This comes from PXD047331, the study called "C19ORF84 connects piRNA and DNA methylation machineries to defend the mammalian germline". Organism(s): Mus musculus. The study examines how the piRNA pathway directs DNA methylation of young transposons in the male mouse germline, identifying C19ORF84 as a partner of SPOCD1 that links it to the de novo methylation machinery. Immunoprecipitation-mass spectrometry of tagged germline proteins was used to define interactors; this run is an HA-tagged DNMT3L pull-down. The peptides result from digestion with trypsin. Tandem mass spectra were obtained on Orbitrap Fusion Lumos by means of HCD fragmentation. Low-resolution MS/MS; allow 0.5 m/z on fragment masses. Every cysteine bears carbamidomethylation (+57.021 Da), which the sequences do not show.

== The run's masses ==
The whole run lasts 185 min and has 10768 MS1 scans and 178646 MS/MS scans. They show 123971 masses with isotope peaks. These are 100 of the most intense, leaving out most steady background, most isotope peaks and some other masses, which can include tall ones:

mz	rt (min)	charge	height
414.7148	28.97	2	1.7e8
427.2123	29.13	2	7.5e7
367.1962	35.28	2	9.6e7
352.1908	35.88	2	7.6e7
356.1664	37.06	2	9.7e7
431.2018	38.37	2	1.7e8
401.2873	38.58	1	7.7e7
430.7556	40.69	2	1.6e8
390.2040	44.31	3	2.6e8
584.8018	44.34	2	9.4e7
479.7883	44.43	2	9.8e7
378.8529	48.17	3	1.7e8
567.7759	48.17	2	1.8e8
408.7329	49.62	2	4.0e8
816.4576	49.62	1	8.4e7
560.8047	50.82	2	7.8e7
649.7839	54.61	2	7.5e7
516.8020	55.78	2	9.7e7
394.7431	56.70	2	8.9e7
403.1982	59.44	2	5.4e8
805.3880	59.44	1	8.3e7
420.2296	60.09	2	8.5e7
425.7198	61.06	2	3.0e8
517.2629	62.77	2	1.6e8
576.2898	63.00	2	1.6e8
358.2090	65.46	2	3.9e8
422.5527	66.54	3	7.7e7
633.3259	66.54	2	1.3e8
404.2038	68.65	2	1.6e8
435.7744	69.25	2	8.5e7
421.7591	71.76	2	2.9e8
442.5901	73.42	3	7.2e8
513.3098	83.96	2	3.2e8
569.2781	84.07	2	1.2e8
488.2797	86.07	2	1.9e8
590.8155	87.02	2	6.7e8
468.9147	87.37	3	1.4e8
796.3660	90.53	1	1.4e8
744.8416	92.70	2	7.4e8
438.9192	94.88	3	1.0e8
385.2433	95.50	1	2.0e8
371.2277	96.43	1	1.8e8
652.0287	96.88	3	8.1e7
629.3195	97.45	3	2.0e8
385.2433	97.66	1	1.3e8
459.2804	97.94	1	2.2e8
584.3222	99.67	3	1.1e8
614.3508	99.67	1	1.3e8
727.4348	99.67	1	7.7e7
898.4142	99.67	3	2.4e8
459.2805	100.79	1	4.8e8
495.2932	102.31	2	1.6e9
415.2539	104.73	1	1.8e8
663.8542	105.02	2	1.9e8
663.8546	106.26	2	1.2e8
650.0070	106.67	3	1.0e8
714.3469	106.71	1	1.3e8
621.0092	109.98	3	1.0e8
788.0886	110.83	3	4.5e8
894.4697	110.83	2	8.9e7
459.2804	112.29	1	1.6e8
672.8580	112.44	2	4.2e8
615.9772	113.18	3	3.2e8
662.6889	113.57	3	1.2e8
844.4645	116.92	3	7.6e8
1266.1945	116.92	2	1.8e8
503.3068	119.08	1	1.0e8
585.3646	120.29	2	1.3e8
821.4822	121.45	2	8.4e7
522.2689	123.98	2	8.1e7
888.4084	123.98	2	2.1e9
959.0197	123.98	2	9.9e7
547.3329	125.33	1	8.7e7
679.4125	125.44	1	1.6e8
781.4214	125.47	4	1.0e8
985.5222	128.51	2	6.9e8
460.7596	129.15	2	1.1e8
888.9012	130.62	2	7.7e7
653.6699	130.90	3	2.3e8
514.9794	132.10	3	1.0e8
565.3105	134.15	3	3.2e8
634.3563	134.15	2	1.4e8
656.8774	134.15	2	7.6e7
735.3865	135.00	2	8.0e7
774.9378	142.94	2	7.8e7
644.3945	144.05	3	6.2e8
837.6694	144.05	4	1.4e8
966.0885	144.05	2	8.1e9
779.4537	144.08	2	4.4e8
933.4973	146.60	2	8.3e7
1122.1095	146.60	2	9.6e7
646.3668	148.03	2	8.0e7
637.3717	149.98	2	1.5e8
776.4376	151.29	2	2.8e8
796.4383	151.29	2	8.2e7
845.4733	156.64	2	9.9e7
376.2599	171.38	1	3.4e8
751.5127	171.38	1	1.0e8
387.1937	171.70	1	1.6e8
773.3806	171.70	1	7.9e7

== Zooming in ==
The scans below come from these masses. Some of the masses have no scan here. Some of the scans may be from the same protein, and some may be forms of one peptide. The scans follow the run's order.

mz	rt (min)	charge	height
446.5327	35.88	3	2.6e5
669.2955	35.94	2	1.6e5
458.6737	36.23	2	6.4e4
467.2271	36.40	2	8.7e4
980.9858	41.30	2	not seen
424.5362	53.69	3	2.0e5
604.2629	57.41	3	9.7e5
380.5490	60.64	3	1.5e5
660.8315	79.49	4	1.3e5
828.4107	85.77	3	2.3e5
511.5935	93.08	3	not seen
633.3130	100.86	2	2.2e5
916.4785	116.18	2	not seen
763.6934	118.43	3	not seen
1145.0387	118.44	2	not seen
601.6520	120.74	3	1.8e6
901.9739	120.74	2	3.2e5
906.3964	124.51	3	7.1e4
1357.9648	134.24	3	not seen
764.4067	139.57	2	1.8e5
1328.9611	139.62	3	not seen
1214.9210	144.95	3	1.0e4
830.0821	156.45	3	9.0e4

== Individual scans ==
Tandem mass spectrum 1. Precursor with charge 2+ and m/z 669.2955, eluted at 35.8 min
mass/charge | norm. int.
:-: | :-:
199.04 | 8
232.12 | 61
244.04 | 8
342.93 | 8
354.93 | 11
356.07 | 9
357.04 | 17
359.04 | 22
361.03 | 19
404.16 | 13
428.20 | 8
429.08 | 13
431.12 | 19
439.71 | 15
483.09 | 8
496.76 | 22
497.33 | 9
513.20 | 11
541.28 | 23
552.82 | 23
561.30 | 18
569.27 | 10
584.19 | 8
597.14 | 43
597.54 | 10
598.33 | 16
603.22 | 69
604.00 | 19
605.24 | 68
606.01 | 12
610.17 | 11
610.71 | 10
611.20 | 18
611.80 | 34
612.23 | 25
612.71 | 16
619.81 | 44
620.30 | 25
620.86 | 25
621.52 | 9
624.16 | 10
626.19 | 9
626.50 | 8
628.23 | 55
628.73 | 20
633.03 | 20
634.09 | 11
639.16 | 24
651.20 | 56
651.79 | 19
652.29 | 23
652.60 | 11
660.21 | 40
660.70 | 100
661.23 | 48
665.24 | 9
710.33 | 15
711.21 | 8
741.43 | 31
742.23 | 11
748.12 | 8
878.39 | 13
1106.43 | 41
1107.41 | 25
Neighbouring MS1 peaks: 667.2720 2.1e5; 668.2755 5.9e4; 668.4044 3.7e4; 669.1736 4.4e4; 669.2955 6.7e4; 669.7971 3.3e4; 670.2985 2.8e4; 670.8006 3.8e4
Ions assigned: [(660.70, "p-H2O++"), (232.12, "y2"), (628.23, "y6"), (661.23, "p-NH3++"), (597.14, "b5"), (1106.43, "b10"), (611.80, "y11++"), (741.43, "y7"), (1107.41, "b10 isotope"), (541.28, "y5"), (561.30, "y10++"), (611.20, "y6-NH3"), (710.33, "b6"), (439.71, "y8++"), (404.16, "y4"), (878.39, "y8"), (569.27, "a5"), (199.04, "b2-H2O"), (711.21, "b6 isotope")]
Match: DTENHISHGDGR (high)
Protein: MAP/microtubule affinity-regulating kinase 3 (Mark3, Q03141)

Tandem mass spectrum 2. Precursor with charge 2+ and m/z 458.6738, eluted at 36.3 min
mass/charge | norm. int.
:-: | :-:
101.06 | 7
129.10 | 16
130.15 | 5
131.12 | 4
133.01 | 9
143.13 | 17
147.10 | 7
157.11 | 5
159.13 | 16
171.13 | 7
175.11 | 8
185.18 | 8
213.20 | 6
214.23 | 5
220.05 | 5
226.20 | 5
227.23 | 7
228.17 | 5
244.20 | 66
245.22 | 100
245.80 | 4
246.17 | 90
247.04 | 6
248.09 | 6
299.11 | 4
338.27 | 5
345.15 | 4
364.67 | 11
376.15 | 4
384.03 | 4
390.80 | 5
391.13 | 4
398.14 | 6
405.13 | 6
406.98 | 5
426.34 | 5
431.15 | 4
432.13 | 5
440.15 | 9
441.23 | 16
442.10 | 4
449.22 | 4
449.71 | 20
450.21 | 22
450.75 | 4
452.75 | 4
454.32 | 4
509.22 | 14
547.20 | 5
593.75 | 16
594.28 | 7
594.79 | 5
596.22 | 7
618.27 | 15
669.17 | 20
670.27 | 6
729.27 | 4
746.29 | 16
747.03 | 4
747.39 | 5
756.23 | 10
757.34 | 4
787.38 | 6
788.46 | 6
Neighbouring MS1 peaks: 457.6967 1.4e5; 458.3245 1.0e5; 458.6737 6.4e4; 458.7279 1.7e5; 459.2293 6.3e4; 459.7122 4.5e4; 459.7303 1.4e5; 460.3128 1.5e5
Ions assigned: [(669.17, "y5"), (449.71, "p-H2O++"), (509.22, "y4"), (756.23, "y6"), (133.01, "a1"), (175.11, "y1"), (670.27, "y5 isotope"), (338.27, "y2"), (220.05, "a2"), (157.11, "y1-H2O"), (757.34, "y6 isotope")]
Match: CSCGNYR (fairly high)
Protein: Tyrosine-protein kinase BAZ1B (Baz1b, Q9Z277)

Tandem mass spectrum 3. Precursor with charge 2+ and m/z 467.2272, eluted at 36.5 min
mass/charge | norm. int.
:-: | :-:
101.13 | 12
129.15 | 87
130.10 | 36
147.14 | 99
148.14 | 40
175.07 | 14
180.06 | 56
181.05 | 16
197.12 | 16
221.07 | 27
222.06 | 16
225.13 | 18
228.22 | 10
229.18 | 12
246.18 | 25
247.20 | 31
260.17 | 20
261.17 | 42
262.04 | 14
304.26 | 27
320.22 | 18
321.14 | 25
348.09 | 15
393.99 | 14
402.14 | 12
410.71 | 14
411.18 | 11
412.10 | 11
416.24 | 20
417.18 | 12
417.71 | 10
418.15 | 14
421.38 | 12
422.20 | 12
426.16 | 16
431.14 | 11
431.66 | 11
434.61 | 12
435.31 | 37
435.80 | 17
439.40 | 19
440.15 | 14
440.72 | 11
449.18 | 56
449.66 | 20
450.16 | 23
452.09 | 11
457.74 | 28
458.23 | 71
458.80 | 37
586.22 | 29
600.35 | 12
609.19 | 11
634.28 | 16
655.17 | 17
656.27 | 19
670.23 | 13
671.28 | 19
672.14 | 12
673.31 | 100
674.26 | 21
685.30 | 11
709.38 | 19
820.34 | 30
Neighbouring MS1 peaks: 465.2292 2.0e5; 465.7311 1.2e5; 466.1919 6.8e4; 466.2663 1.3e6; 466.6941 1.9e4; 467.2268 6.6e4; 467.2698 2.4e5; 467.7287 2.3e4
Ions assigned: [(673.31, "y6"), (147.14, "y1"), (129.15, "y1-H2O"), (458.23, "p-H2O++"), (261.17, "y2 or b2"), (820.34, "y7"), (586.22, "y5"), (674.26, "y6 isotope"), (656.27, "b6-NH3 or y6-NH3"), (320.22, "a3"), (348.09, "b3"), (410.71, "y7++")]
Match: IM[Oxidation]SPNNNK (fairly high)
Protein: Tyrosine-protein kinase BAZ1B (Baz1b, Q9Z277)

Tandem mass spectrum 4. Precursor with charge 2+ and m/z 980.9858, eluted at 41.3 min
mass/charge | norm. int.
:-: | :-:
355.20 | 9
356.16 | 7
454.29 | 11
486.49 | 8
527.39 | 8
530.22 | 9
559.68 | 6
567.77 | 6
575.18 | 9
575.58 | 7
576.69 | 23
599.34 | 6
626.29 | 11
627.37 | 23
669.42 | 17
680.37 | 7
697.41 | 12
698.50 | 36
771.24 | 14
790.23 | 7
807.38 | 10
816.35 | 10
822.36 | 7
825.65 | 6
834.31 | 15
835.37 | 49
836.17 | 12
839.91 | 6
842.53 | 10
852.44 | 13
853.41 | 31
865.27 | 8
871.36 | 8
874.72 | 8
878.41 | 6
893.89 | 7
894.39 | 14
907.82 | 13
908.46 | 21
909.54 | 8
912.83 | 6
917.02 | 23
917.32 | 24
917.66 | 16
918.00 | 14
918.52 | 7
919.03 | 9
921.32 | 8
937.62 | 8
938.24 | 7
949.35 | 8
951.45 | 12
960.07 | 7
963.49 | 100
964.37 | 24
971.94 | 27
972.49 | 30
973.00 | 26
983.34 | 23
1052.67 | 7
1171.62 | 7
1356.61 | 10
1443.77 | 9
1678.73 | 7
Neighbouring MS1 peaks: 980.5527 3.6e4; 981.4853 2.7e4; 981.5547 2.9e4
Ions assigned: [(853.41, "y16++"), (971.94, "p-H2O++"), (983.34, "b9"), (669.42, "b6"), (852.44, "b8-NH3"), (1356.61, "b13"), (1443.77, "b14"), (1052.67, "b10-H2O"), (1171.62, "b11"), (790.23, "y7")]
Match: VRPNSDLSNSTGQSPHHK (fairly high)
Protein: MAP/microtubule affinity-regulating kinase 3 (Mark3, Q03141)

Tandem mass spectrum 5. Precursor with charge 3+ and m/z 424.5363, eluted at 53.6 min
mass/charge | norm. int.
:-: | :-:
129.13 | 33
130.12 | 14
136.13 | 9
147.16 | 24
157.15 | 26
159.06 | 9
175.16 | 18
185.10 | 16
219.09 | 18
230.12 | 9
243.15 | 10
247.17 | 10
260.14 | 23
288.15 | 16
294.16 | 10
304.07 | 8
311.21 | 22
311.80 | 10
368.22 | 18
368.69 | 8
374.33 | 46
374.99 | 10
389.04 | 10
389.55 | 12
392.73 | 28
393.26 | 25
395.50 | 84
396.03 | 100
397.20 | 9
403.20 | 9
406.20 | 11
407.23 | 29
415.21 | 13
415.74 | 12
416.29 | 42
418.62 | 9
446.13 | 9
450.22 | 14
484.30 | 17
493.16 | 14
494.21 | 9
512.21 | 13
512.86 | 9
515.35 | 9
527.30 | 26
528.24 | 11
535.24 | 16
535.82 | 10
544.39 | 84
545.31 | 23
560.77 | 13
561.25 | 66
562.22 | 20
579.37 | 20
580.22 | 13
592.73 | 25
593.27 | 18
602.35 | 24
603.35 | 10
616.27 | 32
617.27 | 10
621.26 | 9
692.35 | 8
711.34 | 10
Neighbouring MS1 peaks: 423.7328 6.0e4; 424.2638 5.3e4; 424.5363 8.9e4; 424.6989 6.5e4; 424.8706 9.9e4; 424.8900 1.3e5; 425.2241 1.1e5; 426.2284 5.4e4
Ions assigned: [(544.39, "y9++"), (129.13, "y1-H2O"), (157.15, "a2"), (592.73, "y10++"), (393.26, "y3"), (147.16, "y1"), (579.37, "y5"), (185.10, "b2"), (450.22, "y4"), (415.21, "y7++ or a4"), (294.16, "y2"), (692.35, "y6")]
Match: SPEEHLEGVM[Oxidation]K (high)
Protein: Tyrosine-protein kinase BAZ1B (Baz1b, Q9Z277)

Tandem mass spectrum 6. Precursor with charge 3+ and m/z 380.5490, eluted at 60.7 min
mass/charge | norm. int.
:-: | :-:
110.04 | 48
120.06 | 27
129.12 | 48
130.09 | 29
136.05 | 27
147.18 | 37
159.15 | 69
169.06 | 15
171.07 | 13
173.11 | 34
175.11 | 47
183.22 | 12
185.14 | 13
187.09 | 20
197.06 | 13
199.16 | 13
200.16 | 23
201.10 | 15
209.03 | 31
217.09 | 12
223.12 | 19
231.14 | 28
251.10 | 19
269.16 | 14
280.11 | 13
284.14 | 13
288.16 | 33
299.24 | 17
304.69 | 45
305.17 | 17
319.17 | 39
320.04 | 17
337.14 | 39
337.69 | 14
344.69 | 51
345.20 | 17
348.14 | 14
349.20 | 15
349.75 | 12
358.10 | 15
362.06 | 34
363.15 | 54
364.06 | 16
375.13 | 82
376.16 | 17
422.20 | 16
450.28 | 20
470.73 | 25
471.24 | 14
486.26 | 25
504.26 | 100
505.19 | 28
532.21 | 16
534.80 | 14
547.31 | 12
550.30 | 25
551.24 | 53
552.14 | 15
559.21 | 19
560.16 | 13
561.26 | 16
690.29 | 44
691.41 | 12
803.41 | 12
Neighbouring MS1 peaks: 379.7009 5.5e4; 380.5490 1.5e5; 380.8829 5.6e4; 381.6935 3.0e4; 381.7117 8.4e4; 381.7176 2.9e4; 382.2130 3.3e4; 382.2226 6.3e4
Ions assigned: [(504.26, "y4"), (375.13, "y3"), (159.15, "W immonium"), (110.04, "H immonium"), (175.11, "y1"), (690.29, "y5"), (319.17, "b5++ or b3-H2O"), (337.14, "b3"), (288.16, "y2"), (505.19, "y4 isotope"), (470.73, "y7++"), (200.16, "b2"), (450.28, "b4"), (376.16, "y3 isotope"), (169.06, "b3++"), (534.80, "y8++"), (691.41, "y5 isotope"), (803.41, "y6")]
Match: AKHIWESLR (high)
Protein: Pumilio homolog 3 (Pum3, Q8BKS9)

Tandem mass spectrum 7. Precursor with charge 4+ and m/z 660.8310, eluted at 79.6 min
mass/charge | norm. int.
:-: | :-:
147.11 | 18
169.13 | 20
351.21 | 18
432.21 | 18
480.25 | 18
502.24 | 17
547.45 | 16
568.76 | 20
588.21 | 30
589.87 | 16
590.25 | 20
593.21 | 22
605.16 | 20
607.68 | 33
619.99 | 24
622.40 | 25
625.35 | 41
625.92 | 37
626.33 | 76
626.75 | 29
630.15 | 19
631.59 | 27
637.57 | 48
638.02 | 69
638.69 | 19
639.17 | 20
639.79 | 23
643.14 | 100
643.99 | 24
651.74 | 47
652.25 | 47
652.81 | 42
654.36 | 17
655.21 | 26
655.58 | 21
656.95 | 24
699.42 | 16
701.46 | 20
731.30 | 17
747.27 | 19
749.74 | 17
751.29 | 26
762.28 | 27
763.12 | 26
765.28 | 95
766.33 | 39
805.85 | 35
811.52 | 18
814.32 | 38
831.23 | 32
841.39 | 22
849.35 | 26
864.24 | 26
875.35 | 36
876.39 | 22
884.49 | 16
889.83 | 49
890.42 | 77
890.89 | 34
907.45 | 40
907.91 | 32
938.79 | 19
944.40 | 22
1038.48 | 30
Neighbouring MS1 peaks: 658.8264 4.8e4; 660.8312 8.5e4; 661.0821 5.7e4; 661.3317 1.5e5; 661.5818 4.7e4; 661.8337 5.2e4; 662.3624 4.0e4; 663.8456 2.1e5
Ions assigned: [(765.28, "b7"), (890.42, "y17++"), (626.33, "y18+++"), (651.74, "b13++"), (766.33, "b7 isotope"), (805.85, "y15++"), (607.68, "b12++"), (762.28, "y14++"), (751.29, "b15++"), (841.39, "y16++"), (593.21, "b5"), (590.25, "b17+++"), (701.46, "y6"), (747.27, "b7-H2O"), (938.79, "y18++"), (351.21, "y6++"), (480.25, "b9++"), (884.49, "b17++")]
Match: RTATYN[Deamidated]GPPASPSLSHEATPLSQTR (fairly high)
Protein: MAP/microtubule affinity-regulating kinase 3 (Mark3, Q03141)

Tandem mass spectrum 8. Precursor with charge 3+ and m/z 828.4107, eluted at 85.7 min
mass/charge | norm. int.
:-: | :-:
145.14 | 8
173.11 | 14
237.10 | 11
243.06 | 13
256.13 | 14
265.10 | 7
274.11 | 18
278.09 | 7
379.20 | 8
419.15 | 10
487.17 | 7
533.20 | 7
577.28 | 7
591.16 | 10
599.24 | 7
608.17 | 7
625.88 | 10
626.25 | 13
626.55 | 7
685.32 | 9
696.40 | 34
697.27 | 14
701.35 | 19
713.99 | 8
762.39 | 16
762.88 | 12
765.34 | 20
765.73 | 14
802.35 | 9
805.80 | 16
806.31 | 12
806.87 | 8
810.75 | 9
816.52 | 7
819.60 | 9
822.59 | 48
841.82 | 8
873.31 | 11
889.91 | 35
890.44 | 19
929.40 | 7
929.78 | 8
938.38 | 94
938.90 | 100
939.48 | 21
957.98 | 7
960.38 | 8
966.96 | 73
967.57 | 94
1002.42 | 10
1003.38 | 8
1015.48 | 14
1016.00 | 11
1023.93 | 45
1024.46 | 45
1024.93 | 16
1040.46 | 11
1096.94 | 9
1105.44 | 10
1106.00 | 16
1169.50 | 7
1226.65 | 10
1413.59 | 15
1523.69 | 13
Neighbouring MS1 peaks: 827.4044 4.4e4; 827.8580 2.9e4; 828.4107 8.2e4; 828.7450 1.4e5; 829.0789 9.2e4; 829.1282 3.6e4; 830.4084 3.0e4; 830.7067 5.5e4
Compared with scan 7, this peptide measures about 157.08 Da lighter. Shared peaks include that scan's y6, y14++, y18++ and y18+++. Shifted by that mass: that scan's b7 to 608.17 (b6 here).
Ions assigned: [(938.90, "y18++"), (966.96, "y19++"), (822.59, "p-H2O+++"), (1024.46, "y20++"), (889.91, "y17++"), (701.35, "y6"), (274.11, "b3"), (805.80, "b16++ or y15++"), (762.39, "y14++"), (1106.00, "y21++"), (256.13, "b3-H2O"), (173.11, "b2"), (1523.69, "y14"), (626.25, "y18+++"), (873.31, "b9 or y8"), (1040.46, "b21++ or b11-NH3"), (591.16, "b6-NH3"), (1002.42, "y9"), (419.15, "b4-H2O"), (1226.65, "y11"), (802.35, "y7 or b8"), (713.99, "y13++"), (960.38, "b10"), (145.14, "a2"), (1003.38, "y9 isotope"), (608.17, "b6"), (957.98, "y19-H2O++"), (929.40, "y18-H2O++"), (533.20, "b5-H2O")]
Match: TATYNGPPASPSLSHEATPLSQTR (high)
Protein: MAP/microtubule affinity-regulating kinase 3 (Mark3, Q03141)

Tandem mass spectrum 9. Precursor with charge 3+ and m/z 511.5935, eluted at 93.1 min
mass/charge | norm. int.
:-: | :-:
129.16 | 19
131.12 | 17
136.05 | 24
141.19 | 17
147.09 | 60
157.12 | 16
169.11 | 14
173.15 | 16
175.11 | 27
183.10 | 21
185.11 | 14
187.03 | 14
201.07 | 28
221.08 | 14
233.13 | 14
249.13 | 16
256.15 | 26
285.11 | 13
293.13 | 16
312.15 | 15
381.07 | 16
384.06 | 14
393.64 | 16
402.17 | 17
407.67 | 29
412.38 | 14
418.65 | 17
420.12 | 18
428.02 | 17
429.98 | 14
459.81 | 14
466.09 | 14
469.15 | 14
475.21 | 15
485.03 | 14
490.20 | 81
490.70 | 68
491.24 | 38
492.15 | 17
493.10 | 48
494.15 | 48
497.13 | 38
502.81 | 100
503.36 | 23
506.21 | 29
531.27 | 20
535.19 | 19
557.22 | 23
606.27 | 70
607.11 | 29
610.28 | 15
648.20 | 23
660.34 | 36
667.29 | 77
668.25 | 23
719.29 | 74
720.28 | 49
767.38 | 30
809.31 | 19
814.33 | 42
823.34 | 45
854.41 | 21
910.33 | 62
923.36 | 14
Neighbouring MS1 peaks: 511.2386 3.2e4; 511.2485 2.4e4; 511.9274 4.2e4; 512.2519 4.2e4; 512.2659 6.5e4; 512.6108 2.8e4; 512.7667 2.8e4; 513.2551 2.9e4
Ions assigned: [(667.29, "b6"), (719.29, "y6"), (606.27, "y5"), (147.09, "y1"), (814.33, "b7"), (491.24, "y4"), (497.13, "b4"), (407.67, "b7++"), (607.11, "y5 isotope"), (668.25, "b6 isotope"), (557.22, "b10++"), (420.12, "y3"), (492.15, "y4 isotope"), (402.17, "y3-H2O"), (249.13, "b4++"), (610.28, "b5"), (923.36, "y8"), (384.06, "b3"), (285.11, "b2")]
Match: M[Oxidation]HVLLGM[Oxidation]LDACIK (high)
Protein: Tyrosine-protein kinase BAZ1B (Baz1b, Q9Z277)

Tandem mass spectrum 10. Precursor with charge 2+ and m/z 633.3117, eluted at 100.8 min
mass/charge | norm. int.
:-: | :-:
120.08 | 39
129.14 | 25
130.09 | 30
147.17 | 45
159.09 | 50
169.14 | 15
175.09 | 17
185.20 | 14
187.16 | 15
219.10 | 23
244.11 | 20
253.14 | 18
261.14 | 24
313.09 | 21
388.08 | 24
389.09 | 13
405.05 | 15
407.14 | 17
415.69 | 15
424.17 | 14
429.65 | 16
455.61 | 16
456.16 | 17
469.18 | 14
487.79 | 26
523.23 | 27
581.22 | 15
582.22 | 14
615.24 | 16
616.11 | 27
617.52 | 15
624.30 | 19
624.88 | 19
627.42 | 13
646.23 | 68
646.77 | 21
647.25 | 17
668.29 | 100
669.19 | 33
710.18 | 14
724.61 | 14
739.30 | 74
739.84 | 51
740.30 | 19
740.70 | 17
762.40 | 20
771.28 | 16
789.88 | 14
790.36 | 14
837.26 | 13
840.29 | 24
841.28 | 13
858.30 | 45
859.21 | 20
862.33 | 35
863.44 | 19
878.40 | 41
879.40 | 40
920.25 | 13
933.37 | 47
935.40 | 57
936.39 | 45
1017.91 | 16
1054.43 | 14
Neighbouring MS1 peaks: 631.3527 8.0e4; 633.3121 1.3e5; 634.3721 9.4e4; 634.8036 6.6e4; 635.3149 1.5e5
Ions assigned: [(668.29, "y5"), (935.40, "y8"), (147.17, "y1"), (878.40, "y7"), (120.08, "F immonium"), (669.19, "y5 isotope"), (129.14, "y1-H2O"), (388.08, "b4"), (261.14, "y2"), (313.09, "b3-H2O"), (244.11, "y2-NH3"), (624.30, "p-H2O++"), (175.09, "a2"), (407.14, "y3-NH3"), (581.22, "b6-NH3"), (424.17, "y3")]
Match: DSQGPLPFYNK (fairly high)
Protein: Mitochondrial dicarboxylate carrier (Slc25a10, Q9QZD8)

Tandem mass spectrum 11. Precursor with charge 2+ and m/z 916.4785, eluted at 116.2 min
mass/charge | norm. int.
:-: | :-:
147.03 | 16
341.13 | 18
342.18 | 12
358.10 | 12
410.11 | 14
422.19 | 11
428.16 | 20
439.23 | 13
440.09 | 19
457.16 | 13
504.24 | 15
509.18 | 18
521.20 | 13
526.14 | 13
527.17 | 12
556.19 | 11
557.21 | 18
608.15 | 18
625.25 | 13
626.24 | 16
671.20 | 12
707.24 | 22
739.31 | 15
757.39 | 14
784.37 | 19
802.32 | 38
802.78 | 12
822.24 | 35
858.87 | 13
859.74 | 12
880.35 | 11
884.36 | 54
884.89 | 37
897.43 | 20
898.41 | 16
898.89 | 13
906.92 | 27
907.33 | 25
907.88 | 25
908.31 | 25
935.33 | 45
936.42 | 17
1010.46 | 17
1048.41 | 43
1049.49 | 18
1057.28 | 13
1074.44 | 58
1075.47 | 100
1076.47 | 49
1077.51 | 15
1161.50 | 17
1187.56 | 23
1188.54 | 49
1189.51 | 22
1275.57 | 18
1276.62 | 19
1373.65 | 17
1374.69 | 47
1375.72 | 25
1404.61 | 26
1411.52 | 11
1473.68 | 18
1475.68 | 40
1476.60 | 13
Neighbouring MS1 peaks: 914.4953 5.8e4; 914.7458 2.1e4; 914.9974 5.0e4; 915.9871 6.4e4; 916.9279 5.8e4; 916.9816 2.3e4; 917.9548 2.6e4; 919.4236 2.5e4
Ions assigned: [(935.33, "y8"), (1048.41, "y9"), (1475.68, "y13"), (802.32, "y14++"), (822.24, "y7"), (1404.61, "y12"), (907.33, "p-H2O++"), (707.24, "y6"), (897.43, "b8"), (428.16, "b4"), (784.37, "b7"), (557.21, "b5"), (1275.57, "y11"), (1049.49, "y9 isotope"), (936.42, "y8 isotope"), (1161.50, "y10"), (1010.46, "b9"), (147.03, "y1"), (504.24, "y4-NH3"), (410.11, "b4-H2O"), (521.20, "y4"), (1476.60, "y13 isotope"), (858.87, "y15++"), (671.20, "b6"), (880.35, "b8-NH3")]
Match: DLKAENLLLDADM[Oxidation]NIK (high)
Protein: MAP/microtubule affinity-regulating kinase 3 (Mark3, Q03141) (or a close relative)

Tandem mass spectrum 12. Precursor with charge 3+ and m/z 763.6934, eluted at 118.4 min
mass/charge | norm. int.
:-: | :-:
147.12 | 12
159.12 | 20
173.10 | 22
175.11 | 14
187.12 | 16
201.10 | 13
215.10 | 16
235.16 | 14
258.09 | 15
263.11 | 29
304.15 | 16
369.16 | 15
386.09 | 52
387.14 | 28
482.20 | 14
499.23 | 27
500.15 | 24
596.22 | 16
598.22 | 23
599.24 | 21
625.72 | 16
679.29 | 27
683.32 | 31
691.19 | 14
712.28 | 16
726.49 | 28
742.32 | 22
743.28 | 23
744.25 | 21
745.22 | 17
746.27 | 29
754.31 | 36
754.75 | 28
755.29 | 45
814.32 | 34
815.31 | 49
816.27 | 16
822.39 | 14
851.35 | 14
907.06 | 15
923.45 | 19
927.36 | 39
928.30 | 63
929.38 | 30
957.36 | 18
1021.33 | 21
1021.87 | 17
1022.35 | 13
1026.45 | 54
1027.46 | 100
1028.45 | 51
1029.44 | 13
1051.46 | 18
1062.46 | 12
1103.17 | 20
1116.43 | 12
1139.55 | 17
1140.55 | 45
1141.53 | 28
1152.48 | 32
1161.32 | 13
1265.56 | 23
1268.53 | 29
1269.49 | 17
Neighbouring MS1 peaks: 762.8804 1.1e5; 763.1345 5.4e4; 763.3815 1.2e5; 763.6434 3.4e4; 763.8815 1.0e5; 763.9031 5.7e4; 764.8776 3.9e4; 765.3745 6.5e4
Ions assigned: [(928.30, "b16++"), (679.29, "b12++"), (743.28, "b13++"), (596.22, "y10++"), (851.35, "y15++"), (691.19, "y6"), (201.10, "a2"), (1062.46, "y9"), (147.12, "y1")]
Match: IDIM[Oxidation]VGM[Oxidation]GYSQEEIQESLSK (low); alternatively WLSATSDRCQRGGNQWNPR (very low)
Protein: MAP/microtubule affinity-regulating kinase 3 (Mark3, Q03141), if the peptide is right

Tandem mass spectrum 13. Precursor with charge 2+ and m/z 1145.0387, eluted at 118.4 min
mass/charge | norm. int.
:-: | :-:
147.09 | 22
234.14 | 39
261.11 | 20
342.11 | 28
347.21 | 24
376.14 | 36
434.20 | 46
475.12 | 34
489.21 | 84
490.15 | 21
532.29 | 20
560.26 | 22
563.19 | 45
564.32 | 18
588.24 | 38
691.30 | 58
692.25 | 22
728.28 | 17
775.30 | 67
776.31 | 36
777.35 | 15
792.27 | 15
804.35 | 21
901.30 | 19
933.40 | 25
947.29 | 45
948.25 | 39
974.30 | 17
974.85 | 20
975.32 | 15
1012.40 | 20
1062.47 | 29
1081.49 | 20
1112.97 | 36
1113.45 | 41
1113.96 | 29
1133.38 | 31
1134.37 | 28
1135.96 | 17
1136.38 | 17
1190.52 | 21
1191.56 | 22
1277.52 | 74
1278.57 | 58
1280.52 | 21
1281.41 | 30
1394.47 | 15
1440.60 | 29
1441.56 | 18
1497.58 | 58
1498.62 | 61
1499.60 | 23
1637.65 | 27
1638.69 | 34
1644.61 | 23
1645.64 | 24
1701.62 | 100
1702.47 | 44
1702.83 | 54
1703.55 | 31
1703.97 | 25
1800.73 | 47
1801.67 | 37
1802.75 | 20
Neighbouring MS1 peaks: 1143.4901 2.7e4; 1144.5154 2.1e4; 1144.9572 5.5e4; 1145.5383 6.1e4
Ions assigned: [(1701.62, "y15"), (489.21, "b4"), (1277.52, "y11"), (1498.62, "y13 isotope"), (691.30, "y6"), (1497.58, "y13"), (1278.57, "y11 isotope"), (1800.73, "y16"), (434.20, "y4"), (563.19, "y5"), (1702.47, "y15 isotope"), (234.14, "y2"), (588.24, "b5"), (1801.67, "y16 isotope"), (1062.47, "y9"), (1440.60, "y12"), (342.11, "b3"), (933.40, "y8"), (1645.64, "y14 isotope"), (347.21, "y3"), (1644.61, "y14"), (147.09, "y1"), (692.25, "y6 isotope"), (560.26, "a5"), (490.15, "b4 isotope"), (1190.52, "y10"), (804.35, "y7"), (1012.40, "b9"), (1081.49, "b10-H2O"), (974.85, "y17++"), (901.30, "y16++"), (1441.56, "y12 isotope"), (564.32, "y5 isotope"), (1135.96, "p-H2O++"), (792.27, "b7")]
Match: IDIM[Oxidation]VGM[Oxidation]GYSQEEIQESLSK (high)
Protein: MAP/microtubule affinity-regulating kinase 3 (Mark3, Q03141)

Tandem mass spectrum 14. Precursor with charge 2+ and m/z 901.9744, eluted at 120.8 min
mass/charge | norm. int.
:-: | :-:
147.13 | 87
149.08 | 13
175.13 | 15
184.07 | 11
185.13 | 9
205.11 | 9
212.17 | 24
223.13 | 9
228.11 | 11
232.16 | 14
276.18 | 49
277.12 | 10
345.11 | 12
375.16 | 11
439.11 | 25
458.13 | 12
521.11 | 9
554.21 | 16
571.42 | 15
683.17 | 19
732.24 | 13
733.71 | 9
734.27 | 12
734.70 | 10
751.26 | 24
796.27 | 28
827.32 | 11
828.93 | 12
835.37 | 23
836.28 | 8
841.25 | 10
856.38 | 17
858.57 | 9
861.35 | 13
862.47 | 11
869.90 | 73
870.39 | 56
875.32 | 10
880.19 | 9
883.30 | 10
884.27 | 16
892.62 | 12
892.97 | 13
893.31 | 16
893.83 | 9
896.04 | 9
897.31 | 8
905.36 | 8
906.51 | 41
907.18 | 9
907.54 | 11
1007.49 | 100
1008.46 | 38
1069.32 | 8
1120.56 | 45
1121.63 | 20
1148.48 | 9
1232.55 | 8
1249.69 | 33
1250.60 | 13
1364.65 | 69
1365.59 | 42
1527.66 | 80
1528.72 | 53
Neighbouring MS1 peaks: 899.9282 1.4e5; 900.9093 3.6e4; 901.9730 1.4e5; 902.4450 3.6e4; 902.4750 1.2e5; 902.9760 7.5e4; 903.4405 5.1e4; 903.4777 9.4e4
Ions assigned: [(1007.49, "y9"), (1527.66, "y13"), (1364.65, "y12"), (1528.72, "y13 isotope"), (276.18, "b2"), (1120.56, "y10"), (1365.59, "y12 isotope"), (906.51, "y8"), (1008.46, "y9 isotope"), (1249.69, "y11"), (796.27, "b6"), (439.11, "b3"), (835.37, "y7"), (1121.63, "y10 isotope"), (683.17, "b5"), (554.21, "b4"), (175.13, "y1"), (571.42, "y5"), (232.16, "y2"), (892.97, "p-H2O++"), (1250.60, "y11 isotope"), (734.27, "y6"), (458.13, "y4"), (345.11, "y3"), (1069.32, "b9"), (1232.55, "b10"), (836.28, "y7 isotope"), (897.31, "b7")]
Match: M[Oxidation]KYDEITATYLLLGR (high)
Protein: MAP/microtubule affinity-regulating kinase 3 (Mark3, Q03141)

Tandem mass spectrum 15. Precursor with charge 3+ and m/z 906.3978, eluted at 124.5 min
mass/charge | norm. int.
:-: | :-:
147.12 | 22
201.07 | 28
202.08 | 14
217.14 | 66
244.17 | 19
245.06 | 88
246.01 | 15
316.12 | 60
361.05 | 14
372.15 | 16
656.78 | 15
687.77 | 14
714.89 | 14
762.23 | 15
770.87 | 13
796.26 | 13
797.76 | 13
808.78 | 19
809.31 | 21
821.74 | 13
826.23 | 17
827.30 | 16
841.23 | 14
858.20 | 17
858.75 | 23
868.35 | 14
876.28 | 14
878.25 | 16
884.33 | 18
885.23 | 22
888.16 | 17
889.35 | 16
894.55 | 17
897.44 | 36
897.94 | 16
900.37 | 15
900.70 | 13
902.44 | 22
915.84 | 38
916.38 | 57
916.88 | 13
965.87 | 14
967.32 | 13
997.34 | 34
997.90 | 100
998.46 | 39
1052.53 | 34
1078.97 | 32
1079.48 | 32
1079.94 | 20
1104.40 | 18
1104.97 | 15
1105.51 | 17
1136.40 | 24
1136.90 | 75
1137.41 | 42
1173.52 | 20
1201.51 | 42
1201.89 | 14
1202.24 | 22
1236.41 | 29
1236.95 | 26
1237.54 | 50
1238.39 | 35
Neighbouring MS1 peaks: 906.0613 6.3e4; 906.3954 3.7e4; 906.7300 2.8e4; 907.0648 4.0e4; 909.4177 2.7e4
Ions assigned: [(997.90, "y16++"), (245.06, "b2"), (1136.90, "y18++"), (217.14, "a2"), (316.12, "b3"), (916.38, "y15++"), (1237.54, "y10"), (1201.51, "y19++"), (1238.39, "y10 isotope"), (1078.97, "y17++"), (1236.41, "y20++"), (858.75, "y14++"), (147.12, "y1"), (809.31, "y13++"), (244.17, "y2-NH3"), (372.15, "y3-NH3"), (878.25, "y7"), (900.37, "p-H2O+++"), (687.77, "y11++"), (868.35, "b7-H2O")]
Match: DEAEDYYDVIEHPM[Oxidation]DFQTIQNK at M+1 (fairly high)
Protein: Tyrosine-protein kinase BAZ1B (Baz1b, Q9Z277)

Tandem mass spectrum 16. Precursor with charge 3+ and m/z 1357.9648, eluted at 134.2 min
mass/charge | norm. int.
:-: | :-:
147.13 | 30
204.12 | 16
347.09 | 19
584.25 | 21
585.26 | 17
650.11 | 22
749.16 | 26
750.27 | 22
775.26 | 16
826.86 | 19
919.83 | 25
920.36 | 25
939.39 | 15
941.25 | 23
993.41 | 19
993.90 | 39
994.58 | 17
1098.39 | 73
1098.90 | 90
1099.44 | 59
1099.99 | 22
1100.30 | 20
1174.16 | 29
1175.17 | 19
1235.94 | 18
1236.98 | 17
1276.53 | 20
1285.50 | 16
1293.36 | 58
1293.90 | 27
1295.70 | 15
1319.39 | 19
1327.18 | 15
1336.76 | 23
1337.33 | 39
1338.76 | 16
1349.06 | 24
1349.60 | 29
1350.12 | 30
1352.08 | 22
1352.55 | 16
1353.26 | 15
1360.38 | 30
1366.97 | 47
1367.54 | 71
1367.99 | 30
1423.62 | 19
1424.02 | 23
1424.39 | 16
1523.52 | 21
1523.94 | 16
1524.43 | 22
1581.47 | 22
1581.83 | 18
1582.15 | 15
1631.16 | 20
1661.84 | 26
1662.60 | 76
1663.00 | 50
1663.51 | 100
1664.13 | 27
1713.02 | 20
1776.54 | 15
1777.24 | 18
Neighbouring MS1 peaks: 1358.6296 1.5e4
Ions assigned: [(1098.90, "y19++"), (1662.60, "y28++"), (1293.36, "y22++"), (1366.97, "y23++"), (993.90, "y17++"), (1360.38, "b24++"), (147.13, "y1"), (749.16, "b7"), (1352.08, "p-H2O+++"), (650.11, "b6"), (1523.52, "y26++"), (1276.53, "y32+++"), (1423.62, "y24++"), (826.86, "y14++"), (1235.94, "y21++"), (939.39, "y8"), (1776.54, "y30++ or b31-H2O++")]
Match: TSGQM[Oxidation]EVYDAELFNM[Oxidation]QPLFADDAIEREPPLENQNK (fairly high)
Protein: a variant or close relative of DNA-directed RNA polymerase I subunit RPA49 (Polr1e, Q8K202)

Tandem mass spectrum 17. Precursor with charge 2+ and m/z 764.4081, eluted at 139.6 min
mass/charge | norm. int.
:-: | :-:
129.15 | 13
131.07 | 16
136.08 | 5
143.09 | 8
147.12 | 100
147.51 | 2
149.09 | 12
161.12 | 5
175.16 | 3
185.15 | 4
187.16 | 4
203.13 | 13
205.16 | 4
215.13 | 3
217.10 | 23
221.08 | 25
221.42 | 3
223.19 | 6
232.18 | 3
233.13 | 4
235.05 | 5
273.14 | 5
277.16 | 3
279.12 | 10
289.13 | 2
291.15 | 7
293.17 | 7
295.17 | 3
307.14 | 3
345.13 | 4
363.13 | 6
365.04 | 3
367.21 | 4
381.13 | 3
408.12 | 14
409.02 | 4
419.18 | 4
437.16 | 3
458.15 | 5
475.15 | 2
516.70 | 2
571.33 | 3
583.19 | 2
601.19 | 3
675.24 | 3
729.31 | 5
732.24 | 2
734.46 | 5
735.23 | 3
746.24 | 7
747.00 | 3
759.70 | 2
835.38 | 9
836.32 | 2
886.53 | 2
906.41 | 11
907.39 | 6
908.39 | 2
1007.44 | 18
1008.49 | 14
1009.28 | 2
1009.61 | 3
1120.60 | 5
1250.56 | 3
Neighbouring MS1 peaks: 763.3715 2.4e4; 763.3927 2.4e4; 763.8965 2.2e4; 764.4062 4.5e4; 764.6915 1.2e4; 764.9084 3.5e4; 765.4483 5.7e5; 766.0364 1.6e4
Relative to scan 14, the neutral mass is about 275.13 Da lighter. Recurring here: that scan's y3, y4, y5, y6, y7, y8, y9 and y10. Moved by the same mass: scan 14's b4 to 279.12 (b2 here), b5 to 408.12 (b3 here).
Ions assigned: [(1007.44, "y9"), (408.12, "b3"), (1008.49, "y9 isotope"), (906.41, "y8"), (279.12, "b2"), (835.38, "y7"), (907.39, "y8 isotope"), (1120.60, "y10"), (734.46, "y6"), (458.15, "y4"), (345.13, "y3"), (409.02, "b3 isotope"), (232.18, "y2"), (571.33, "y5"), (175.16, "y1"), (215.13, "y2-NH3"), (675.24, "b6-H2O"), (836.32, "y7 isotope")]
Match: YDEITATYLLLGR (high)
Protein: MAP/microtubule affinity-regulating kinase 3 (Mark3, Q03141)

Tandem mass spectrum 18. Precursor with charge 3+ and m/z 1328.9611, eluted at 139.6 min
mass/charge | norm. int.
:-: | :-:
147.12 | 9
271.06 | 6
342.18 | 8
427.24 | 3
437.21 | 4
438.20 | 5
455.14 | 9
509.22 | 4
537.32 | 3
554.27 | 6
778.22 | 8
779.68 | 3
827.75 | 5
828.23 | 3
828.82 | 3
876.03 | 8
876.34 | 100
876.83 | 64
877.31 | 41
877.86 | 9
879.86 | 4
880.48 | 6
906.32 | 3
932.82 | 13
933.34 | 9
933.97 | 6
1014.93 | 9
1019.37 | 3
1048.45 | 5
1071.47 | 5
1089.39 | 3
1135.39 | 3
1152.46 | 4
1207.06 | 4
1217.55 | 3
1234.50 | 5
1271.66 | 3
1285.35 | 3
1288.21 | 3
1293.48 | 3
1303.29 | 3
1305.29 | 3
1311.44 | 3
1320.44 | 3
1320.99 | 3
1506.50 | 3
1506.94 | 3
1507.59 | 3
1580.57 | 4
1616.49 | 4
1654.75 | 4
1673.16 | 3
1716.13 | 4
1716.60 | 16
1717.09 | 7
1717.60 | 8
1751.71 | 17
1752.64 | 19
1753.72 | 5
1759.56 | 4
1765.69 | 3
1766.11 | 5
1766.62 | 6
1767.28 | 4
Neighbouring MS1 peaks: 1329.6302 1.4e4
Ions assigned: [(876.34, "y15++"), (1752.64, "y15 isotope"), (1751.71, "y15"), (1716.60, "y30++"), (932.82, "y16++"), (455.14, "b5"), (1014.93, "y17++"), (342.18, "b4"), (778.22, "y6"), (554.27, "b6"), (271.06, "b3"), (438.20, "b5-NH3"), (1048.45, "y9"), (1234.50, "y11"), (1654.75, "y14"), (537.32, "b6-NH3"), (906.32, "y7"), (1673.16, "y29++")]
Match: GVNALVSDAM[Oxidation]QDDLQDGVLYLPPCYADAAKPEDVYR (high)
Protein: DNA-directed RNA polymerase I subunit RPA49 (Polr1e, Q8K202)

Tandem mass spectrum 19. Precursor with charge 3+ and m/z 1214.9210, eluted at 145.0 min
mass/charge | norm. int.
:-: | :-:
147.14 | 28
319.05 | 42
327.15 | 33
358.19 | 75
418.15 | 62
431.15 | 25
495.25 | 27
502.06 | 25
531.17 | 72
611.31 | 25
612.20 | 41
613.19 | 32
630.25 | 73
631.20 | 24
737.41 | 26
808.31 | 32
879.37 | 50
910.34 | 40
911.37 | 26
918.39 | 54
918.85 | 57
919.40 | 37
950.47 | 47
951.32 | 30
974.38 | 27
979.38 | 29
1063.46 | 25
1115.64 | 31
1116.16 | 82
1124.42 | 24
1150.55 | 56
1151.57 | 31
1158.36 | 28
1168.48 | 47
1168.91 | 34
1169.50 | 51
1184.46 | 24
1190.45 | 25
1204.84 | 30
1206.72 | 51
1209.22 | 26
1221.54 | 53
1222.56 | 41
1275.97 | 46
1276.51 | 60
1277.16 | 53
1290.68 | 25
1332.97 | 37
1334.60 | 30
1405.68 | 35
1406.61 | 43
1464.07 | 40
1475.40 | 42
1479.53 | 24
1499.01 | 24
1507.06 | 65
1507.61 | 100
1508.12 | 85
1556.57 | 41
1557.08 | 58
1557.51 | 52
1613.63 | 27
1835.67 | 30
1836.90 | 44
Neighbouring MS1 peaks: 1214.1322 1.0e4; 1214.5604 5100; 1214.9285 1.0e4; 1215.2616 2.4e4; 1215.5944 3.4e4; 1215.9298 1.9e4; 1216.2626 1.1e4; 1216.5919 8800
Ions assigned: [(1507.61, "y31++"), (358.19, "y4"), (630.25, "b6"), (531.17, "b5"), (418.15, "b4"), (1276.51, "y27++"), (1557.08, "y32++"), (918.85, "y19++"), (1150.55, "y12"), (1221.54, "y13"), (879.37, "y9"), (950.47, "y10"), (1168.48, "y24++"), (1406.61, "y29++"), (319.05, "b3"), (1222.56, "y13 isotope"), (1464.07, "y30++"), (1332.97, "y28++"), (1405.68, "y15"), (808.31, "y8"), (1151.57, "y12 isotope"), (1334.60, "y14"), (951.32, "y10 isotope"), (979.38, "b9"), (147.14, "y1"), (1613.63, "y33++"), (495.25, "y5"), (1209.22, "p-H2O+++"), (737.41, "y7"), (1290.68, "b26++"), (1063.46, "y11"), (611.31, "y13++"), (631.20, "b6 isotope")]
Match: SACVLVSDM[Oxidation]LGSATGDVQPAM[Oxidation]DAIASLAAAELHPGGK (high)
Protein: Pumilio homolog 3 (Pum3, Q8BKS9)

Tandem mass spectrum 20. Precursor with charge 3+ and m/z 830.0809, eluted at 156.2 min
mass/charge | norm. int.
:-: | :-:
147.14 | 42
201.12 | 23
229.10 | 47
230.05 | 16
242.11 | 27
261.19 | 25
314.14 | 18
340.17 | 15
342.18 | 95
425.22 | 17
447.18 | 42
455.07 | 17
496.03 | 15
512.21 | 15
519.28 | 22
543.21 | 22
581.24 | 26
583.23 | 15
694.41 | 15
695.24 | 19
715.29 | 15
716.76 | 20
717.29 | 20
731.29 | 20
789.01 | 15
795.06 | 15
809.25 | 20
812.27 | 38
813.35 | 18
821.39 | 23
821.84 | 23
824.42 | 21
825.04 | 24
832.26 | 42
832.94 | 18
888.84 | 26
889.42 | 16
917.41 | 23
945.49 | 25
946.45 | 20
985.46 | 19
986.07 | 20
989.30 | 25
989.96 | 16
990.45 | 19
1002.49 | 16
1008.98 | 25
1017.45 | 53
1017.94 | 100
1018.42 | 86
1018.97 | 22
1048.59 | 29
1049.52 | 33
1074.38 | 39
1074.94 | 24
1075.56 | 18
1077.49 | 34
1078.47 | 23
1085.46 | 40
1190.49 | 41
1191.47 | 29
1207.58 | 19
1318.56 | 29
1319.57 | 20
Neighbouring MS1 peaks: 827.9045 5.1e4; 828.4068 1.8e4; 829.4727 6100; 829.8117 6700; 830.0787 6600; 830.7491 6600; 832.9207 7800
Ions assigned: [(1017.94, "y19++"), (342.18, "b3"), (229.10, "b2"), (832.26, "y15++"), (1085.46, "y10"), (1074.38, "y20++"), (1049.52, "b20++"), (888.84, "y16++"), (581.24, "b6-H2O"), (989.30, "y18++"), (945.49, "y17++"), (201.12, "a2"), (543.21, "y10++"), (519.28, "y4"), (985.46, "b19++"), (314.14, "a3"), (455.07, "b4"), (694.41, "b7-H2O"), (789.01, "y14++"), (512.21, "b5")]
Match: [Acetyl]-ADLLGSILSSM[Oxidation]EKPPSLGDQESR (high)
Protein: Sperm-associated antigen 7 (Spag7, Q7TNE3)

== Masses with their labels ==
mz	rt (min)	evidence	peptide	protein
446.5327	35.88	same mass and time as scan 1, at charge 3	DTENHISHGDGR	Mark3
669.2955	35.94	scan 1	DTENHISHGDGR	Mark3
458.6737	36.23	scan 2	CSCGNYR	Baz1b
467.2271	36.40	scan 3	IM[Oxidation]SPNNNK	Baz1b
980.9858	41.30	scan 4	VRPNSDLSNSTGQSPHHK	Mark3
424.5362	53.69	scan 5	SPEEHLEGVM[Oxidation]K	Baz1b
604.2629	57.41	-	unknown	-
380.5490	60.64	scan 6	AKHIWESLR	Pum3
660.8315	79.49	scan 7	RTATYN[Deamidated]GPPASPSLSHEATPLSQTR	Mark3
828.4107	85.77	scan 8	TATYNGPPASPSLSHEATPLSQTR	Mark3
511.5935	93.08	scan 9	M[Oxidation]HVLLGM[Oxidation]LDACIK	Baz1b
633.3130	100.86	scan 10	DSQGPLPFYNK	Slc25a10
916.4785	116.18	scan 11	DLKAENLLLDADM[Oxidation]NIK	Mark3 (or a close relative)
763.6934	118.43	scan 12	IDIM[Oxidation]VGM[Oxidation]GYSQEEIQESLSK (uncertain)	Mark3, if the peptide is right
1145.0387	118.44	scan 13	IDIM[Oxidation]VGM[Oxidation]GYSQEEIQESLSK	Mark3
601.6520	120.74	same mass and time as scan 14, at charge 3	M[Oxidation]KYDEITATYLLLGR	Mark3
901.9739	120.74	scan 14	M[Oxidation]KYDEITATYLLLGR	Mark3
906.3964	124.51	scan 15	DEAEDYYDVIEHPM[Oxidation]DFQTIQNK at M+1	Baz1b
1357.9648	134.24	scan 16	TSGQM[Oxidation]EVYDAELFNM[Oxidation]QPLFADDAIEREPPLENQNK	a variant or close relative of Polr1e
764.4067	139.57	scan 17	YDEITATYLLLGR	Mark3
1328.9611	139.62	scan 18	GVNALVSDAM[Oxidation]QDDLQDGVLYLPPCYADAAKPEDVYR	Polr1e
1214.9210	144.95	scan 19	SACVLVSDM[Oxidation]LGSATGDVQPAM[Oxidation]DAIASLAAAELHPGGK	Pum3
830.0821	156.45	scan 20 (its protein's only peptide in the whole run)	[Acetyl]-ADLLGSILSSM[Oxidation]EKPPSLGDQESR	Spag7 (rests on one peptide)

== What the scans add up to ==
- Scans 1, 4, 7, 8, 11, 13, 14 and 17: 8 peptides of MAP/microtubule affinity-regulating kinase 3 (Mark3, Q03141). These scans cover residues 14-25, 178-193, 332-366, 387-404 and 573-597 of its 753 residues. 1 of the peptides could also come from a close relative. Scan 12 may belong here too.
- Scans 2, 3, 5, 9 and 15: 5 peptides of Tyrosine-protein kinase BAZ1B (Baz1b, Q9Z277). These scans cover residues 361-379, 1165-1177 and 1367-1395 of its 1479 residues.
- Scans 6 and 19: 2 peptides of Pumilio homolog 3 (Pum3, Q8BKS9). These scans cover residues 137-145 and 505-541 of its 647 residues.
- Scans 16 and 18: 2 peptides of DNA-directed RNA polymerase I subunit RPA49 (Polr1e, Q8K202) or of its close relatives.